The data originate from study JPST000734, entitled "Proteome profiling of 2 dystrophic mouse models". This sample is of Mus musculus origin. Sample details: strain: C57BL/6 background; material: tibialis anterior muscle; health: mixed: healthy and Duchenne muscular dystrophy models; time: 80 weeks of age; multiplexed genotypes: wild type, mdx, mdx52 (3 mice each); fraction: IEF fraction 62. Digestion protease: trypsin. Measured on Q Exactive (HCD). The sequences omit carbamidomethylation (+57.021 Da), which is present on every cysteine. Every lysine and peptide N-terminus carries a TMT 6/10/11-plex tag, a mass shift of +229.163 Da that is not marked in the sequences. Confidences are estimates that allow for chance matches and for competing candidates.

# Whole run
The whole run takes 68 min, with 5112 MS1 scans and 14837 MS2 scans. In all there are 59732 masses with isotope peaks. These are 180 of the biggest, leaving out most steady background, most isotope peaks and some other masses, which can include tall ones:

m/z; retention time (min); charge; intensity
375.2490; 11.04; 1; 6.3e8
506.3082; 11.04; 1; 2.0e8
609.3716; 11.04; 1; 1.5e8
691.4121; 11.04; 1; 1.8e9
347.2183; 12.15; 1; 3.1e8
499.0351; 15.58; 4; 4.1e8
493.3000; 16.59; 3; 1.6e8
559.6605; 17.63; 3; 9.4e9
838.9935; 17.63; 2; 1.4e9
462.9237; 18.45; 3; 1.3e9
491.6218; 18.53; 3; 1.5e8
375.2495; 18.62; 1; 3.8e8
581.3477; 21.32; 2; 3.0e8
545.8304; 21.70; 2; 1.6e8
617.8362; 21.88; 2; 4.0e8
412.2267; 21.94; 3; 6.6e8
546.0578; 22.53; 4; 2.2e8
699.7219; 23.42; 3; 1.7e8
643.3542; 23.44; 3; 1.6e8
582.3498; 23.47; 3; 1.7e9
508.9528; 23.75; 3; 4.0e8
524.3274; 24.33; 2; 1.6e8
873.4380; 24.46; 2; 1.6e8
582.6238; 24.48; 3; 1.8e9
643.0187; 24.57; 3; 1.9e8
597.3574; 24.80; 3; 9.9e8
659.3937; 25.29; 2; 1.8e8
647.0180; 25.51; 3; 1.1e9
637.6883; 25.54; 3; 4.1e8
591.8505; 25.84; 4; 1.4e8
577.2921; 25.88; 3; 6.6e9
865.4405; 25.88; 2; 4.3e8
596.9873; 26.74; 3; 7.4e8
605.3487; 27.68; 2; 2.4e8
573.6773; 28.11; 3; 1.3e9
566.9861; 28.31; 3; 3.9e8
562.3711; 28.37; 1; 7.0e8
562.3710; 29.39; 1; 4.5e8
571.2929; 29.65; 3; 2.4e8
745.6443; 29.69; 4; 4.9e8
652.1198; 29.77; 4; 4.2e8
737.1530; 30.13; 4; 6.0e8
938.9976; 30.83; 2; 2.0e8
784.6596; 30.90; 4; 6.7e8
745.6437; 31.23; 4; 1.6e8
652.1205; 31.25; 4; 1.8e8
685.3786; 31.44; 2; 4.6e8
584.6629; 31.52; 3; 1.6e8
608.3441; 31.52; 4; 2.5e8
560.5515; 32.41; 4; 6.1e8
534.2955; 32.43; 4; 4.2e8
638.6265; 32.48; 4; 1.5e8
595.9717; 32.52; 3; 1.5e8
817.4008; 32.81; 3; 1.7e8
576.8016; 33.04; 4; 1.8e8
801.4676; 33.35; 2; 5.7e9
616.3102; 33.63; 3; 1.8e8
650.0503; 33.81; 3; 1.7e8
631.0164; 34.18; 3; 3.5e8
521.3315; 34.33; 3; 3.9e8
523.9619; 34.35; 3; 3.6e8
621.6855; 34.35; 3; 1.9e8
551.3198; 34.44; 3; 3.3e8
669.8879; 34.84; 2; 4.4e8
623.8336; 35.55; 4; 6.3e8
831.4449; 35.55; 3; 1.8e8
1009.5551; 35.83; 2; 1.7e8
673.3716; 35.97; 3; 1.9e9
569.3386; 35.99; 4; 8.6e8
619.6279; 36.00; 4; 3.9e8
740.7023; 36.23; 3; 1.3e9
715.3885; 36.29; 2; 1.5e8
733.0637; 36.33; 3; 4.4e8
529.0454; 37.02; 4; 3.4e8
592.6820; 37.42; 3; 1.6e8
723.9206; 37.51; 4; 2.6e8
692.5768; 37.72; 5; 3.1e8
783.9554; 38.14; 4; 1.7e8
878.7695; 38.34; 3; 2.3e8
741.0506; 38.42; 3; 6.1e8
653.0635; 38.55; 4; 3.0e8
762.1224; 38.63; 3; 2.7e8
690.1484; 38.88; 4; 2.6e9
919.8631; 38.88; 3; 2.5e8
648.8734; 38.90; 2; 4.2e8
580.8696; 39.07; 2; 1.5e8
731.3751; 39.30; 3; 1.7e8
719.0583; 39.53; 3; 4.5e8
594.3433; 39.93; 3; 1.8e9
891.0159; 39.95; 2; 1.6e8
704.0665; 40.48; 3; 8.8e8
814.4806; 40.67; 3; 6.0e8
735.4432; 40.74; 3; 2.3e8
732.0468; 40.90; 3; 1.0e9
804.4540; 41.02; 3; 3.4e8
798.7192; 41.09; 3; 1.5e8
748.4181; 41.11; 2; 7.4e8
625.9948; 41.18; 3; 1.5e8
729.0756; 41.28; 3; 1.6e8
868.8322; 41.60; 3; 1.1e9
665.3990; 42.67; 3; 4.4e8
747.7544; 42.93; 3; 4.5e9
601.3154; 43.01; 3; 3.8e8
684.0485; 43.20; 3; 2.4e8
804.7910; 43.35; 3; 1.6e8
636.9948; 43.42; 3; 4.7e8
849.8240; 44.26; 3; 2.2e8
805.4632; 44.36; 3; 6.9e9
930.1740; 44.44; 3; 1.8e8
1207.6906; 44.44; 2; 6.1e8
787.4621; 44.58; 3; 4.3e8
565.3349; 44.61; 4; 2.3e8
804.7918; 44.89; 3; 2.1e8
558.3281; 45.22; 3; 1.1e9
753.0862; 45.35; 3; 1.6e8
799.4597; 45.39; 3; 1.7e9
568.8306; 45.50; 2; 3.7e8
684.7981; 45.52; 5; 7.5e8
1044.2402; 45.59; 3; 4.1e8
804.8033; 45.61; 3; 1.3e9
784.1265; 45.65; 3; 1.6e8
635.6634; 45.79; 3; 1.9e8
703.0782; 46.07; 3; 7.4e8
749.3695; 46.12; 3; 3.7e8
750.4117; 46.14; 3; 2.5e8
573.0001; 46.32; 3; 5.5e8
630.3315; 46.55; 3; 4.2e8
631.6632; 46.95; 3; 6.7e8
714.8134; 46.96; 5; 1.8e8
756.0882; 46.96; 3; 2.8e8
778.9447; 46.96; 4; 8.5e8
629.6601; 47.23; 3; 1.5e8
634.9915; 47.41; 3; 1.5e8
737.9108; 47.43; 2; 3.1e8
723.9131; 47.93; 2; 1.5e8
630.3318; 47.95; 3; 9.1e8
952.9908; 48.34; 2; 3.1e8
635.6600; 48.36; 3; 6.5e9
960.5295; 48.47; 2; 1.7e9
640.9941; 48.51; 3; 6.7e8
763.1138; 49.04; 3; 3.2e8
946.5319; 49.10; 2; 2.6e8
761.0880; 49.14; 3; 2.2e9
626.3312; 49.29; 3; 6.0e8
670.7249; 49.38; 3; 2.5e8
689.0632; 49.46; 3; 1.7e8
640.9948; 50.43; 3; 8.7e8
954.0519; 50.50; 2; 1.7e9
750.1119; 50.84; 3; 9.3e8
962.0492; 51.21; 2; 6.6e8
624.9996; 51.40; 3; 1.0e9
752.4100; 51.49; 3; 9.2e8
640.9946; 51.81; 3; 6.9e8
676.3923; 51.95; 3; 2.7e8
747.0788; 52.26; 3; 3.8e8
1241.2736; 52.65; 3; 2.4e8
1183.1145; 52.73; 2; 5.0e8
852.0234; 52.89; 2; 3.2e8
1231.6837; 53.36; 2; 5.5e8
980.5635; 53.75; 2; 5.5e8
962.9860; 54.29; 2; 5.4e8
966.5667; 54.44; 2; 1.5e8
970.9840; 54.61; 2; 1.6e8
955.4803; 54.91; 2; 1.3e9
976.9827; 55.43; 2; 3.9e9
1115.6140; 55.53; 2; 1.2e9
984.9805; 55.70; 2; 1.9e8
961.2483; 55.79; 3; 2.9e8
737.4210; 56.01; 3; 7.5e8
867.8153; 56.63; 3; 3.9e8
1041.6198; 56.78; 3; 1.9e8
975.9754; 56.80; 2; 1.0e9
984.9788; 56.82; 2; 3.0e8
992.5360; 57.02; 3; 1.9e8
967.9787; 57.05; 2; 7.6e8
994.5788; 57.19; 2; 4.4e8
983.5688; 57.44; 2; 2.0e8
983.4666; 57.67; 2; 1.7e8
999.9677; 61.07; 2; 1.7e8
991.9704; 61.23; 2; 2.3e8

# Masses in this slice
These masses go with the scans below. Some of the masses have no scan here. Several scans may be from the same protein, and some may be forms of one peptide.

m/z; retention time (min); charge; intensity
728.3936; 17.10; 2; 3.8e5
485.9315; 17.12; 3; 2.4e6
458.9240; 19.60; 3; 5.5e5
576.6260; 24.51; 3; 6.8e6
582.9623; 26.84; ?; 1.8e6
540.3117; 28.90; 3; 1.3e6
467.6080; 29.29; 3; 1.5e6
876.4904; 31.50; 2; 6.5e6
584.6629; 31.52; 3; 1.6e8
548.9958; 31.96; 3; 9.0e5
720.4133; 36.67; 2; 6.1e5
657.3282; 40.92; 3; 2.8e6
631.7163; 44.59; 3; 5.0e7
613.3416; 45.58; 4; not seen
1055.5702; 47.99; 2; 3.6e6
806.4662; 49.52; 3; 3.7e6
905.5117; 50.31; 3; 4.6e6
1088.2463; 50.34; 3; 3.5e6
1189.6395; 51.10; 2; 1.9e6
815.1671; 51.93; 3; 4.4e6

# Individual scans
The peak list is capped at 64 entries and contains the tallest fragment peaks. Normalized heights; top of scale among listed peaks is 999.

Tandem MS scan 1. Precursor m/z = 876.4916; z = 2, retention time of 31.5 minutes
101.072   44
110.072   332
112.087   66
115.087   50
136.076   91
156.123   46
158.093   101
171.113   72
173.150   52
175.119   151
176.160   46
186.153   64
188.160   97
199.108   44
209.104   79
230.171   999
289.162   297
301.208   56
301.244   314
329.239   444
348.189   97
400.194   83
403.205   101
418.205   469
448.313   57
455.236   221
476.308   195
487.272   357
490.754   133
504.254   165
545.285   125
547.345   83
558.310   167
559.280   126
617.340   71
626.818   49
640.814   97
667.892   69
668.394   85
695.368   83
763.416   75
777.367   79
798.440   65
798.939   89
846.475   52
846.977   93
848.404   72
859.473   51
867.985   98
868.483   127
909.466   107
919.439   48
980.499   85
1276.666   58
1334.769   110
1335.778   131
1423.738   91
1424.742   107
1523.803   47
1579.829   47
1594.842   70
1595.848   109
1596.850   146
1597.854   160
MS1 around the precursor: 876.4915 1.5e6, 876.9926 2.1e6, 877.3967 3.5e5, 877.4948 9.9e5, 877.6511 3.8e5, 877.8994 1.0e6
Rank 1: VFASEVKDEGGR
Est. probability: 0.99
Peak assignments: 175.12 (y1 +R), 289.16 (y3 +GG), 418.21 (y4 +E), 1276.67 (y10), 1423.74 (y11 +F), 329.24 (b1 +V), 476.31 (b2 +F), 547.35 (b3 +A), 763.42 (b5 +SE), 1334.77 (b8 +VKD), 667.89 (b8 2+), 158.09 (y1-NH3), 400.19 (y4-H2O), 301.24 (a1), 448.31 (a2), 112.09 (imm. R-NH3), 230.17 (intact tag), 668.39 (b8 2+ 13C), 1335.78 (b8 13C), 1424.74 (y11 13C)

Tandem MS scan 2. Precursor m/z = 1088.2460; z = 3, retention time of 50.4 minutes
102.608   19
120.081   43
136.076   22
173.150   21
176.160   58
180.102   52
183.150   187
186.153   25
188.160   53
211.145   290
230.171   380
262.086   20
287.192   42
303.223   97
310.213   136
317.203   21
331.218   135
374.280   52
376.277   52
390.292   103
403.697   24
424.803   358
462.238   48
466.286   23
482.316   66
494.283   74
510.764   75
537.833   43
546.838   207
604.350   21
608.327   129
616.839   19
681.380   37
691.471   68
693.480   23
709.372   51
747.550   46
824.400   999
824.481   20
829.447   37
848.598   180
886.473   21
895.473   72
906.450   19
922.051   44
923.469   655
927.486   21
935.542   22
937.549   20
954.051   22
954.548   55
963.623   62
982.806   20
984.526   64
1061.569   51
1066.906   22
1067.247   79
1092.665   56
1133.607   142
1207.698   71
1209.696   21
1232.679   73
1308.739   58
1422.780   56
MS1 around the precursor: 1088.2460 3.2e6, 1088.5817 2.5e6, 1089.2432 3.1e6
Rank 1: no peptide assigned

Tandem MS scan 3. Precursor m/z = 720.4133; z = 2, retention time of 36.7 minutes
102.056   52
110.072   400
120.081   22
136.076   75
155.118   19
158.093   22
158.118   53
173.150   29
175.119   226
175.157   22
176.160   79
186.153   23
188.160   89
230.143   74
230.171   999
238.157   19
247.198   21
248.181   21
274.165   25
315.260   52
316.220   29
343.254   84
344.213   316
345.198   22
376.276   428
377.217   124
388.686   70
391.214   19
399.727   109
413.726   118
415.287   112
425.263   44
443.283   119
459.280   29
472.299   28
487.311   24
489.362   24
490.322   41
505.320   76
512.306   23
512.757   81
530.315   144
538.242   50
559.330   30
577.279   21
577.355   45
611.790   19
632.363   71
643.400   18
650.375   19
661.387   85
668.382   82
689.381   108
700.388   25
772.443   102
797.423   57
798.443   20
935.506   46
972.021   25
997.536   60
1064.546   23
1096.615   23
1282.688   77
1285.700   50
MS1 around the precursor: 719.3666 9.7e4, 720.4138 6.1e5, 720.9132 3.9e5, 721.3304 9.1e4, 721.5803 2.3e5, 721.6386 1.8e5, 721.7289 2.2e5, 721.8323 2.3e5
Rank 1: NVSLEYEK
Est. probability: 0.99
Peak assignments: 376.28 (y1 +K), 505.32 (y2 +E), 668.38 (y3 +Y), 797.42 (y4 +E), 997.54 (y6 +SL), 1096.62 (y7 +V), 344.21 (b1 +N), 443.28 (b2 +V), 530.32 (b3 +S), 643.40 (b4 +L), 772.44 (b5 +E), 935.51 (b6 +Y), 1064.55 (b7 +E), 487.31 (y2-H2O), 650.38 (y3-H2O), 512.31 (b3-H2O), 316.22 (a1), 415.29 (a2), 102.06 (imm. E), 136.08 (imm. Y), 230.17 (intact tag)

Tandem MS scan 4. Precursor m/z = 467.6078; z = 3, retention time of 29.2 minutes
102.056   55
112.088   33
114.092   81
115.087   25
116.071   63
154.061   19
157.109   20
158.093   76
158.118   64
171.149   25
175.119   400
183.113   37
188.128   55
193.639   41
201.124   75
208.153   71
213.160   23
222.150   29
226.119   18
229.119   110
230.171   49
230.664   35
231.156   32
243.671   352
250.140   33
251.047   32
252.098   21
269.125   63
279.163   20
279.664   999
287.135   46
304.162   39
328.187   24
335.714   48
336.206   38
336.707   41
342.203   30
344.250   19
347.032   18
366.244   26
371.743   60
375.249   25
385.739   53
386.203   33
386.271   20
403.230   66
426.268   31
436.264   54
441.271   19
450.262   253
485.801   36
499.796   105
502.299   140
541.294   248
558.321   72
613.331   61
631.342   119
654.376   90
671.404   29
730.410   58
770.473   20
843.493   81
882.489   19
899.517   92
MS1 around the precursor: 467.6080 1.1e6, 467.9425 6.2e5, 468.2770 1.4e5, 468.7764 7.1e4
Rank 1: RGDIVEVVER
Est. probability: 0.99
Peak assignments: 175.12 (y1 +R), 304.16 (y2 +E), 403.23 (y3 +V), 502.30 (y4 +V), 631.34 (y5 +E), 730.41 (y6 +V), 843.49 (y7 +I), 386.27 (b1 +R), 193.64 (b1 2+), 222.15 (b2 2+ +G), 558.32 (b3 +D), 279.66 (b3 2+), 671.40 (b4 +I), 336.21 (b4 2+), 770.47 (b5 +V), 385.74 (b5 2+), 899.52 (b6 +E), 450.26 (b6 2+), 499.80 (b7 2+ +V), 157.11 (y1-H2O), 158.09 (y1-NH3), 287.14 (y2-NH3), 386.20 (y3-NH3), 613.33 (y5-H2O), 426.27 (b2-NH3), 541.29 (b3-NH3), 654.38 (b4-NH3), 882.49 (b6-NH3), 201.12 (int DI-CO), 213.16 (int IV), 229.12 (int DI), 328.19 (int DIV), 342.20 (int IVE), 441.27 (int IVEV), 102.06 (imm. E), 112.09 (imm. R-NH3), 230.17 (intact tag)

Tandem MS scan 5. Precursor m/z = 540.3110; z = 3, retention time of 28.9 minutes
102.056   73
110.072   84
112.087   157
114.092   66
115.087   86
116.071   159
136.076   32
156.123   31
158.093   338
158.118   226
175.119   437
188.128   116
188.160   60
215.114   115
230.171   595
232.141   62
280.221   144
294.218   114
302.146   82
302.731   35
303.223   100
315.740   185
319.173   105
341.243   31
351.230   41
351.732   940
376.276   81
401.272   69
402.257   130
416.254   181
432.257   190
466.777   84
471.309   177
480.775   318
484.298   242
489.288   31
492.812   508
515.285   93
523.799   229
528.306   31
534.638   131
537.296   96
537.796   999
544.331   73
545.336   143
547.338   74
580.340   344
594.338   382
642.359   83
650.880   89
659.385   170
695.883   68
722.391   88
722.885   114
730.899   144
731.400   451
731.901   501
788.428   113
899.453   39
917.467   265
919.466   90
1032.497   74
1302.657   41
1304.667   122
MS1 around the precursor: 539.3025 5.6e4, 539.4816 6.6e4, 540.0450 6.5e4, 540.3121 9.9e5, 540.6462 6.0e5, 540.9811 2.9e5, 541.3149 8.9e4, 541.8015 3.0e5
Rank 1: KDEENILSGR
Est. probability: 0.99
Peak assignments: 175.12 (y1 +R), 232.14 (y2 +G), 319.17 (y3 +S), 432.26 (y4 +L), 545.34 (y5 +I), 659.39 (y6 +N), 788.43 (y7 +E), 917.47 (y8 +E), 1032.50 (y9 +D), 294.22 (b1 2+ +K), 351.73 (b2 2+ +D), 416.25 (b3 2+ +E), 480.78 (b4 2+ +E), 537.80 (b5 2+ +N), 594.34 (b6 2+ +I), 650.88 (b7 2+ +L), 158.09 (y1-NH3), 215.11 (y2-NH3), 302.15 (y3-NH3), 642.36 (y6-NH3), 899.45 (y8-H2O), 534.64 (p-NH3 3+), 102.06 (imm. E), 112.09 (imm. R-NH3), 230.17 (intact tag)

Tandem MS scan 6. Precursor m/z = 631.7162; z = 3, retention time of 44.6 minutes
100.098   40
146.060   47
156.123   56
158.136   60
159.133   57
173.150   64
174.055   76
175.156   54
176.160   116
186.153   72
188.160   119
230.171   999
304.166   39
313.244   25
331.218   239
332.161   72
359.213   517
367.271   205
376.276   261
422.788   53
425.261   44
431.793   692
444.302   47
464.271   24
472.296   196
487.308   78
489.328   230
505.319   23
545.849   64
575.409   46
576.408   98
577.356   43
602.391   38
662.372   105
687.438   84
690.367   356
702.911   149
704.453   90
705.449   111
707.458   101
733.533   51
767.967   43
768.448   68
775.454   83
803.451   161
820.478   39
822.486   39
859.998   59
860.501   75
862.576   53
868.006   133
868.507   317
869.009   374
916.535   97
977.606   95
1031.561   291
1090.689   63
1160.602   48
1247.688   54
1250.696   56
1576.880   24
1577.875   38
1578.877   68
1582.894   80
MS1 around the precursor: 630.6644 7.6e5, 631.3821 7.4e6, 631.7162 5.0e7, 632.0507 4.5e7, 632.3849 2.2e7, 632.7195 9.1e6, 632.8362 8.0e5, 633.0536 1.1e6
Rank 1: ELW[Dioxidation]IIDEKK
Est. probability: 0.90
Peak assignments: 376.28 (y1 +K), 733.53 (y2 +K), 367.27 (y2 2+), 862.58 (y3 +E), 431.79 (y3 2+), 977.61 (y4 +D), 1090.69 (y5 +I), 545.85 (y5 2+), 602.39 (y6 2+ +I), 767.97 (y8 2+ +LW[Dioxidation]), 359.21 (b1 +E), 472.30 (b2 +L), 690.37 (b3 +W[Dioxidation]), 803.45 (b4 +I), 916.54 (b5 +I), 1031.56 (b6 +D), 1160.60 (b7 +E), 422.79 (y3-H2O 2+), 702.91 (y7-NH3 2+), 331.22 (a1), 444.30 (a2), 662.37 (a3), 775.45 (a4), 304.17 (int LW[Dioxidation]-CO), 332.16 (int LW[Dioxidation]), 487.31 (int EK), 230.17 (intact tag)

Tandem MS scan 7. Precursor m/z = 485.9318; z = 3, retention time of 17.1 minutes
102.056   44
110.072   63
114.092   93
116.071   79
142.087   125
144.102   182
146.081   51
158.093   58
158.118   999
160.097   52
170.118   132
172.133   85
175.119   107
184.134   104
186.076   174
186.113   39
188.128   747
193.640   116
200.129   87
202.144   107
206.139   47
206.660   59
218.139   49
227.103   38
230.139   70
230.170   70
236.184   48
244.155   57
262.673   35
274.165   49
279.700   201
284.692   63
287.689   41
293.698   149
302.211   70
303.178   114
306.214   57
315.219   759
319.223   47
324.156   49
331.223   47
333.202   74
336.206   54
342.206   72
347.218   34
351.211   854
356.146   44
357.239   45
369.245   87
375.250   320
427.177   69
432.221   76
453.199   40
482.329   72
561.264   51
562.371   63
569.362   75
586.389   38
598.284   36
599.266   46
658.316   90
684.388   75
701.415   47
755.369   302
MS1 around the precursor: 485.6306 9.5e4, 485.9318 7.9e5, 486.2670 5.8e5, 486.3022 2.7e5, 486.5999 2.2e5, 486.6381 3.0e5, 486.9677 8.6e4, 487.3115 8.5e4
Rank 1: RLSDPPEEAGR
Est. probability: 0.99
Peak assignments: 175.12 (y1 +R), 303.18 (y3 +AG), 432.22 (y4 +E), 561.26 (y5 +E), 658.32 (y6 +P), 755.37 (y7 +P), 193.64 (b1 2+ +R), 586.39 (b3 +LS), 293.70 (b3 2+), 701.42 (b4 +D), 351.21 (b4 2+), 158.09 (y1-NH3), 482.33 (b2-NH3), 569.36 (b3-NH3), 284.69 (b3-H2O 2+), 684.39 (b4-NH3), 342.21 (b4-H2O 2+), 324.16 (int PPE), 356.15 (int PEE), 453.20 (int PPEE), 102.06 (imm. E), 230.17 (intact tag)

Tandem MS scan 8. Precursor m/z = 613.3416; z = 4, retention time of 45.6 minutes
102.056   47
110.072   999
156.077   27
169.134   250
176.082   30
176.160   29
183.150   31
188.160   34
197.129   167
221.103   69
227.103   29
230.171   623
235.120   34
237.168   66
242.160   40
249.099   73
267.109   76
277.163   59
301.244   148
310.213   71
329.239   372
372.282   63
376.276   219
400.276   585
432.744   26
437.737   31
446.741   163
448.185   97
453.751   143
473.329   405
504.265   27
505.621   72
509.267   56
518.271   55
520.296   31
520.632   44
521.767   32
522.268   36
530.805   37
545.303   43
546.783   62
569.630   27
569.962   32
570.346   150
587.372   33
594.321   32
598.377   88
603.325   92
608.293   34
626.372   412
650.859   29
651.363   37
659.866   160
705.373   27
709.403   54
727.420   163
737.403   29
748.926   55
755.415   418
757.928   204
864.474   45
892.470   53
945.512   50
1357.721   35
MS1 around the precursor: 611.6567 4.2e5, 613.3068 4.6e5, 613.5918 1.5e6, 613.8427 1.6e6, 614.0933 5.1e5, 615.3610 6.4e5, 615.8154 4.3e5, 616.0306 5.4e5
Rank 1: VAPEEHPVLLTEAPLNPK with a calcium ion in place of two protons (+37.947 Da) (unlocalised)
Est. probability: 0.90
Peak assignments: 376.28 (y1 +K), 473.33 (y2 +P), 237.17 (y2 2+), 587.37 (y3 +N), 518.27 (y7 2+), 329.24 (b1 +V), 400.28 (b2 +A), 626.37 (b4 +PE), 755.42 (b5 +E), 892.47 (b6 +H), 446.74 (b6 2+), 570.35 (y3-NH3), 509.27 (y7-H2O 2+), 737.40 (b5-H2O), 437.74 (b6-H2O 2+), 301.24 (a1), 372.28 (a2), 598.38 (a4), 727.42 (a5), 864.47 (a6), 169.13 (int PV-CO), 197.13 (int PV), 227.10 (int PE), 235.12 (int HP), 249.10 (int EH-H2O), 267.11 (int EH), 310.21 (int PVL), 102.06 (imm. E), 110.07 (imm. H), 230.17 (intact tag)

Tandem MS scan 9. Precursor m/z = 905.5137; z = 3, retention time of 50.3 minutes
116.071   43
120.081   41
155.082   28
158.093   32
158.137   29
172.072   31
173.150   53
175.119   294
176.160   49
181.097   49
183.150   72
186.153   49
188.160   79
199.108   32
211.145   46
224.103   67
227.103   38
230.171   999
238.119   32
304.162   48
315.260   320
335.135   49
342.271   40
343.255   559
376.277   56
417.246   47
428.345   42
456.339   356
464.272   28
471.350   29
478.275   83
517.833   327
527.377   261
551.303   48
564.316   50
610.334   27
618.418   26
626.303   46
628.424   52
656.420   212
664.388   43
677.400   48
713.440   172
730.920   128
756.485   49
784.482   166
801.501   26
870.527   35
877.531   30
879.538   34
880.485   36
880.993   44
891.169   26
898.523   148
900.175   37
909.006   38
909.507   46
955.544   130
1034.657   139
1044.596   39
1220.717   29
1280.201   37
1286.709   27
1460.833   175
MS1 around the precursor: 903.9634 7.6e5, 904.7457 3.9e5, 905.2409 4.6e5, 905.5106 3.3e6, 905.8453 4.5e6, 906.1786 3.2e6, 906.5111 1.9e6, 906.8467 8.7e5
Rank 1: IIAEGANGPTTPE[Methyl]ADKIFLER
Est. probability: 0.85
Other contenders: something else, 0.15
Peak assignments: 175.12 (y1 +R), 304.16 (y2 +E), 417.25 (y3 +L), 564.32 (y4 +F), 677.40 (y5 +I), 1034.66 (y6 +K), 517.83 (y6 2+), 1220.72 (y8 +AD), 1460.83 (y10 +PE[Methyl]), 730.92 (y10 2+), 909.01 (y14 2+), 343.26 (b1 +I), 456.34 (b2 +I), 527.38 (b3 +A), 656.42 (b4 +E), 713.44 (b5 +G), 784.48 (b6 +A), 898.52 (b7 +N), 955.54 (b8 +G), 158.09 (y1-NH3), 315.26 (a1), 428.35 (a2), 628.42 (a4), 756.49 (a6), 870.53 (a7), 155.08 (int GP), 172.07 (int NG), 181.10 (int PT-H2O), 199.11 (int PT), 471.35 (int KI), 618.42 (int KIF), 120.08 (imm. F), 230.17 (intact tag), 909.51 (y14 2+ 13C)

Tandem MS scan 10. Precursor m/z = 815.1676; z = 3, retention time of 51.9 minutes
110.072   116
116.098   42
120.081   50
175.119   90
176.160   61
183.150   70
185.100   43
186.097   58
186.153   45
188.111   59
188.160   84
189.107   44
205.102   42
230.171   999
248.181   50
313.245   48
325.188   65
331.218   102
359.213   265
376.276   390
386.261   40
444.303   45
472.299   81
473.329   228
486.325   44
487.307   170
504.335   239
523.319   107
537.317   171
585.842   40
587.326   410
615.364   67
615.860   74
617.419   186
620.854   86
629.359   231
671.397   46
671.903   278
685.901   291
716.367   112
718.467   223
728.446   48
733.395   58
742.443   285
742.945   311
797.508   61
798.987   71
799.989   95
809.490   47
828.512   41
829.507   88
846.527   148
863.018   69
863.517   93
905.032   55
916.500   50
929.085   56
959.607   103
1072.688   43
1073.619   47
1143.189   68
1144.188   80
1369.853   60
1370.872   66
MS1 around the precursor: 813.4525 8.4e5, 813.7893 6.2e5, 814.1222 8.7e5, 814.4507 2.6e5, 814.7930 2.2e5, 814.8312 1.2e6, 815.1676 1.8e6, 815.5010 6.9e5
Rank 1: ELDEKPSILIQTLQK picked at isotope +1
Est. probability: 0.99
Peak assignments: 376.28 (y1 +K), 504.34 (y2 +Q), 617.42 (y3 +L), 718.47 (y4 +T), 846.53 (y5 +Q), 959.61 (y6 +I), 1072.69 (y7 +L), 1369.85 (y10 +PSI), 359.21 (b1 +E), 472.30 (b2 +L), 587.33 (b3 +D), 716.37 (b4 +E), 1073.62 (b5 +K), 537.32 (b5 2+), 585.84 (b6 2+ +P), 629.36 (b7 2+ +S), 685.90 (b8 2+ +I), 742.44 (b9 2+ +L), 798.99 (b10 2+ +I), 863.02 (b11 2+ +Q), 486.33 (y2-H2O), 487.31 (y2-NH3), 828.51 (y5-H2O), 829.51 (y5-NH3), 905.03 (b12-NH3 2+), 331.22 (a1), 444.30 (a2), 671.40 (int EKPS), 230.17 (intact tag), 742.95 (b9 2+ 13C), 863.52 (b11 2+ 13C)

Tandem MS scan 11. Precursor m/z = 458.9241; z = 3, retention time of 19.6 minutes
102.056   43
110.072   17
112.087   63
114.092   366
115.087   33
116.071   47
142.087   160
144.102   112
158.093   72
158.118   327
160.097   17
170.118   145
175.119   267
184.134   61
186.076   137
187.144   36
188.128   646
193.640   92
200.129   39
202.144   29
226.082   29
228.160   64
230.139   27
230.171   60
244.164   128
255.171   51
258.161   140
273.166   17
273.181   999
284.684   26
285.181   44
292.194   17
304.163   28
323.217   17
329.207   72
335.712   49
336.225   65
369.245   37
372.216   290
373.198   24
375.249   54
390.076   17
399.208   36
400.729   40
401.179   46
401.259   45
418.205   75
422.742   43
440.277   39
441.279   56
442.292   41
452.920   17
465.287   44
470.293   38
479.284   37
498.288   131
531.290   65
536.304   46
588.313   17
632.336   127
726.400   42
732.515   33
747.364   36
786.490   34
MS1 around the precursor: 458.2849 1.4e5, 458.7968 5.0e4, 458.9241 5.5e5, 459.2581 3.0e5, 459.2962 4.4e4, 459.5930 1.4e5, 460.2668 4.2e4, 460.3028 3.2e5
Rank 1: REIDTLNER
Est. probability: 0.99
Peak assignments: 175.12 (y1 +R), 304.16 (y2 +E), 418.21 (y3 +N), 531.29 (y4 +L), 632.34 (y5 +T), 747.36 (y6 +D), 193.64 (b1 2+ +R), 258.16 (b2 2+ +E), 372.22 (b4 2+ +ID), 422.74 (b5 2+ +T), 479.28 (b6 2+ +L), 536.30 (b7 2+ +N), 158.09 (y1-NH3), 401.18 (y3-NH3), 498.29 (b2-NH3), 726.40 (b4-NH3), 452.92 (p-H2O 3+), 102.06 (imm. E), 112.09 (imm. R-NH3), 230.17 (intact tag)

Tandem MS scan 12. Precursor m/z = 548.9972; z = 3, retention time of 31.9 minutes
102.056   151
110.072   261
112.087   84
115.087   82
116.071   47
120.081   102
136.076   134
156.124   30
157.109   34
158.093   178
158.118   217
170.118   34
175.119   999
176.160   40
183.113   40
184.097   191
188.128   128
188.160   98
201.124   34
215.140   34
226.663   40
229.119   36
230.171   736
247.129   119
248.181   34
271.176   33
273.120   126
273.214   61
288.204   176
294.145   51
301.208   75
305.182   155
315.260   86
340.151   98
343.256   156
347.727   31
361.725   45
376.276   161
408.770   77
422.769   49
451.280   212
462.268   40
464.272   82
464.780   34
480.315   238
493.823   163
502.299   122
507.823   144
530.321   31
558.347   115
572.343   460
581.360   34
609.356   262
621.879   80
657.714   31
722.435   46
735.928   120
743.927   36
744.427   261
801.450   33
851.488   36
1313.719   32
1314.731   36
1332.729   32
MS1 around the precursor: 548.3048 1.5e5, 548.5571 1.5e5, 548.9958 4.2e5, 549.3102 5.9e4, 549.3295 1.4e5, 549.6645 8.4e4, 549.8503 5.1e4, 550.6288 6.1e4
Rank 1: AKGEGIEVLDR
Est. probability: 0.99
Peak assignments: 175.12 (y1 +R), 502.30 (y4 +VLD), 744.43 (y6 +IE), 801.45 (y7 +G), 301.21 (b1 +A), 422.77 (b4 2+ +KGE), 451.28 (b5 2+ +G), 507.82 (b6 2+ +I), 572.34 (b7 2+ +E), 621.88 (b8 2+ +V), 735.93 (b10 2+ +LD), 157.11 (y1-H2O), 158.09 (y1-NH3), 273.12 (y2-NH3), 273.21 (a1), 102.06 (imm. E), 112.09 (imm. R-NH3), 230.17 (intact tag)

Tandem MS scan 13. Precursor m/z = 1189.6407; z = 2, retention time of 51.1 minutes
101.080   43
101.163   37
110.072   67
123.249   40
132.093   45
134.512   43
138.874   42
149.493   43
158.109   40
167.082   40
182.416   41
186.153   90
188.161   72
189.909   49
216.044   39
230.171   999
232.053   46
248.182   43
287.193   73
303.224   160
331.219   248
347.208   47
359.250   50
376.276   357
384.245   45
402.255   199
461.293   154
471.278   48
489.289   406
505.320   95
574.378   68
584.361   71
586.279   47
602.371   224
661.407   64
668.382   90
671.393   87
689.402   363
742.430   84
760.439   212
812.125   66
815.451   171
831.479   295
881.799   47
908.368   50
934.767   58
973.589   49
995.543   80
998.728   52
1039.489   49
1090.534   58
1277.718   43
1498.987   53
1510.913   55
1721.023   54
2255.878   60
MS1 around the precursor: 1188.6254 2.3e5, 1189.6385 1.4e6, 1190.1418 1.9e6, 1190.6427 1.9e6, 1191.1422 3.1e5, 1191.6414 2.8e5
Rank 1: TASLSAAYVQGGVEFYEK
Est. probability: 0.99
Peak assignments: 376.28 (y1 +K), 505.32 (y2 +E), 668.38 (y3 +Y), 815.45 (y4 +F), 331.22 (b1 +T), 402.26 (b2 +A), 489.29 (b3 +S), 602.37 (b4 +L), 689.40 (b5 +S), 760.44 (b6 +A), 831.48 (b7 +A), 359.25 (y1-NH3), 384.25 (b2-H2O), 471.28 (b3-H2O), 584.36 (b4-H2O), 671.39 (b5-H2O), 742.43 (b6-H2O), 303.22 (a1), 461.29 (a3), 574.38 (a4), 661.41 (a5), 230.17 (intact tag)

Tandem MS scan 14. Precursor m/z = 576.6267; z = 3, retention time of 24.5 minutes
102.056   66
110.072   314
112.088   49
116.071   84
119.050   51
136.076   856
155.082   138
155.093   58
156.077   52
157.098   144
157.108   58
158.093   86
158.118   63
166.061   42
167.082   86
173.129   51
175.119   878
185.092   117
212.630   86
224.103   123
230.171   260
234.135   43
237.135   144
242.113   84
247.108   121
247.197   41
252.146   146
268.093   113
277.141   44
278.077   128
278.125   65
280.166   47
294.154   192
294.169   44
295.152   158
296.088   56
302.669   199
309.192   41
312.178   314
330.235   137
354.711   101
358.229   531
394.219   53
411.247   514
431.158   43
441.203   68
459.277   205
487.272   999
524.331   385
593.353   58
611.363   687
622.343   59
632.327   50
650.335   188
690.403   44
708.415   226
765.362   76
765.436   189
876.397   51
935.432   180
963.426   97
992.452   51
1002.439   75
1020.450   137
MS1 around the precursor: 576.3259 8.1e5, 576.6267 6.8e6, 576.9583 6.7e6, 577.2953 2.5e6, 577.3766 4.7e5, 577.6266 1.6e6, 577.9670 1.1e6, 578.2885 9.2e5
Rank 1: QEYDE[Dehydrated]SGPSIVHR
Est. probability: 0.45
Other contenders: QEYDES[Dehydrated]GPSIVHR, 0.25; QEYD[Dehydrated]ESGPSIVHR, 0.15
Peak assignments for the first candidate: 175.12 (y1 +R), 312.18 (y2 +H), 411.25 (y3 +V), 524.33 (y4 +I), 611.36 (y5 +S), 708.42 (y6 +P), 354.71 (y6 2+), 765.44 (y7 +G), 358.23 (b1 +Q), 487.27 (b2 +E), 650.34 (b3 +Y), 765.36 (b4 +D), 876.40 (b5 +E[Dehydrated]), 963.43 (b6 +S), 1020.45 (b7 +G), 157.11 (y1-H2O), 158.09 (y1-NH3), 294.17 (y2-H2O), 295.15 (y2-NH3), 394.22 (y3-NH3), 593.35 (y5-H2O), 690.40 (y6-H2O), 632.33 (b3-H2O), 1002.44 (b7-H2O), 330.24 (a1), 459.28 (a2), 622.34 (a3), 935.43 (a6), 992.45 (a7), 155.08 (int GP), 157.10 (int PS-CO), 167.08 (int PS-H2O), 185.09 (int PS), 224.10 (int SGP-H2O), 237.14 (int VH), 242.11 (int SGP), 102.06 (imm. E), 110.07 (imm. H), 112.09 (imm. R-NH3), 136.08 (imm. Y), 230.17 (intact tag)

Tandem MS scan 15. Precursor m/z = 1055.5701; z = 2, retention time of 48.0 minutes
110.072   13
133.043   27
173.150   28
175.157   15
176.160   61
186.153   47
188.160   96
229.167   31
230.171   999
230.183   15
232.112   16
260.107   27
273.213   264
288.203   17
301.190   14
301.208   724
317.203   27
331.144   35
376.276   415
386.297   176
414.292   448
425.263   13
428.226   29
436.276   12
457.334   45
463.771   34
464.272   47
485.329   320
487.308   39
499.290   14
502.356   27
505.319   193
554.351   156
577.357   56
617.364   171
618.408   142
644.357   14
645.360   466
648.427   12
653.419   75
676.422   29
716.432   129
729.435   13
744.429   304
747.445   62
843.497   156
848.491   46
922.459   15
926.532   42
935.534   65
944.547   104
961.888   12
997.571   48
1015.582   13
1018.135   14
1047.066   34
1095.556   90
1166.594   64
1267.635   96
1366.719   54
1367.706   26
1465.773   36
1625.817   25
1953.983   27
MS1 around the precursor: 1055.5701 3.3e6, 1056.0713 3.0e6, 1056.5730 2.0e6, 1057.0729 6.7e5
Rank 1: AIACVVTACSTELEK
Est. probability: 0.99
Peak assignments: 376.28 (y1 +K), 505.32 (y2 +E), 618.41 (y3 +L), 747.45 (y4 +E), 848.49 (y5 +T), 935.53 (y6 +S), 1095.56 (y7 +C), 1166.59 (y8 +A), 1267.64 (y9 +T), 1366.72 (y10 +V), 1465.77 (y11 +V), 1625.82 (y12 +C), 301.21 (b1 +A), 414.29 (b2 +I), 485.33 (b3 +A), 645.36 (b4 +C), 744.43 (b5 +V), 843.50 (b6 +V), 944.55 (b7 +T), 1015.58 (b8 +A), 487.31 (y2-H2O), 729.44 (y4-H2O), 926.53 (b7-H2O), 997.57 (b8-H2O), 273.21 (a1), 386.30 (a2), 457.33 (a3), 617.36 (a4), 716.43 (a5), 1047.07 (p-NH3 2+), 232.11 (int CV-CO), 260.11 (int CV), 331.14 (int ACV), 133.04 (imm. C(cam)), 230.17 (intact tag)

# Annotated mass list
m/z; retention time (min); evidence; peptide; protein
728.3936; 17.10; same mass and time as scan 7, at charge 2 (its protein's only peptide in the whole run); RLSDPPEEAGR; Cmc2 (rests on one peptide)
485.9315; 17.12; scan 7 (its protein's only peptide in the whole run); RLSDPPEEAGR; Cmc2 (rests on one peptide)
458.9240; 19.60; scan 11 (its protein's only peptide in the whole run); REIDTLNER; Wdr37 (rests on one peptide)
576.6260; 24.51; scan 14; QEYDE[Dehydrated]SGPSIVHR (site uncertain); Actg1 (or a close relative)
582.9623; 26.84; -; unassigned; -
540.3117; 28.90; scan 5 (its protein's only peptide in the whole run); KDEENILSGR; Gpalpp1 (rests on one peptide)
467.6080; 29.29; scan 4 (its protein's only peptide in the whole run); RGDIVEVVER; Grap (rests on one peptide)
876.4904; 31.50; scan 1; VFASEVKDEGGR; Ampd1
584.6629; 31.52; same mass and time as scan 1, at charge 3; VFASEVKDEGGR; Ampd1
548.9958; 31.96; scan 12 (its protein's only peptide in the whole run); AKGEGIEVLDR; Ppfibp1 (rests on one peptide)
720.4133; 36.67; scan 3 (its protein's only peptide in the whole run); NVSLEYEK; Cct6a (or a close relative) (rests on one peptide)
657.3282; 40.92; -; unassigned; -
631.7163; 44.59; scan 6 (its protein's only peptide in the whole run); ELW[Dioxidation]IIDEKK; Etfdh (rests on one peptide)
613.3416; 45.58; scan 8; VAPEEHPVLLTEAPLNPK with a calcium ion in place of two protons (+37.947 Da) (unlocalised); Actg1 (or a close relative)
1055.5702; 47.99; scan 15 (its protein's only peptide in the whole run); AIACVVTACSTELEK; Ecpas (rests on one peptide)
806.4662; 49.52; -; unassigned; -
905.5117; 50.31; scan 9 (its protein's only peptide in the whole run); IIAEGANGPTTPE[Methyl]ADKIFLER; Glud1 (rests on one peptide)
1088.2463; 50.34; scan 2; unassigned; -
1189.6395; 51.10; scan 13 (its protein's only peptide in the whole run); TASLSAAYVQGGVEFYEK; Tmem177 (rests on one peptide)
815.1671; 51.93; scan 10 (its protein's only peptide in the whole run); ELDEKPSILIQTLQK picked at isotope +1; Kcnj8 (rests on one peptide)

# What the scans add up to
- Scans 8 and 14: 2 peptides of Actin, cytoplasmic 2 (Actg1, P63260). These scans cover residues 96-113 and 360-372 of its 375 residues. Each could also come from a close relative.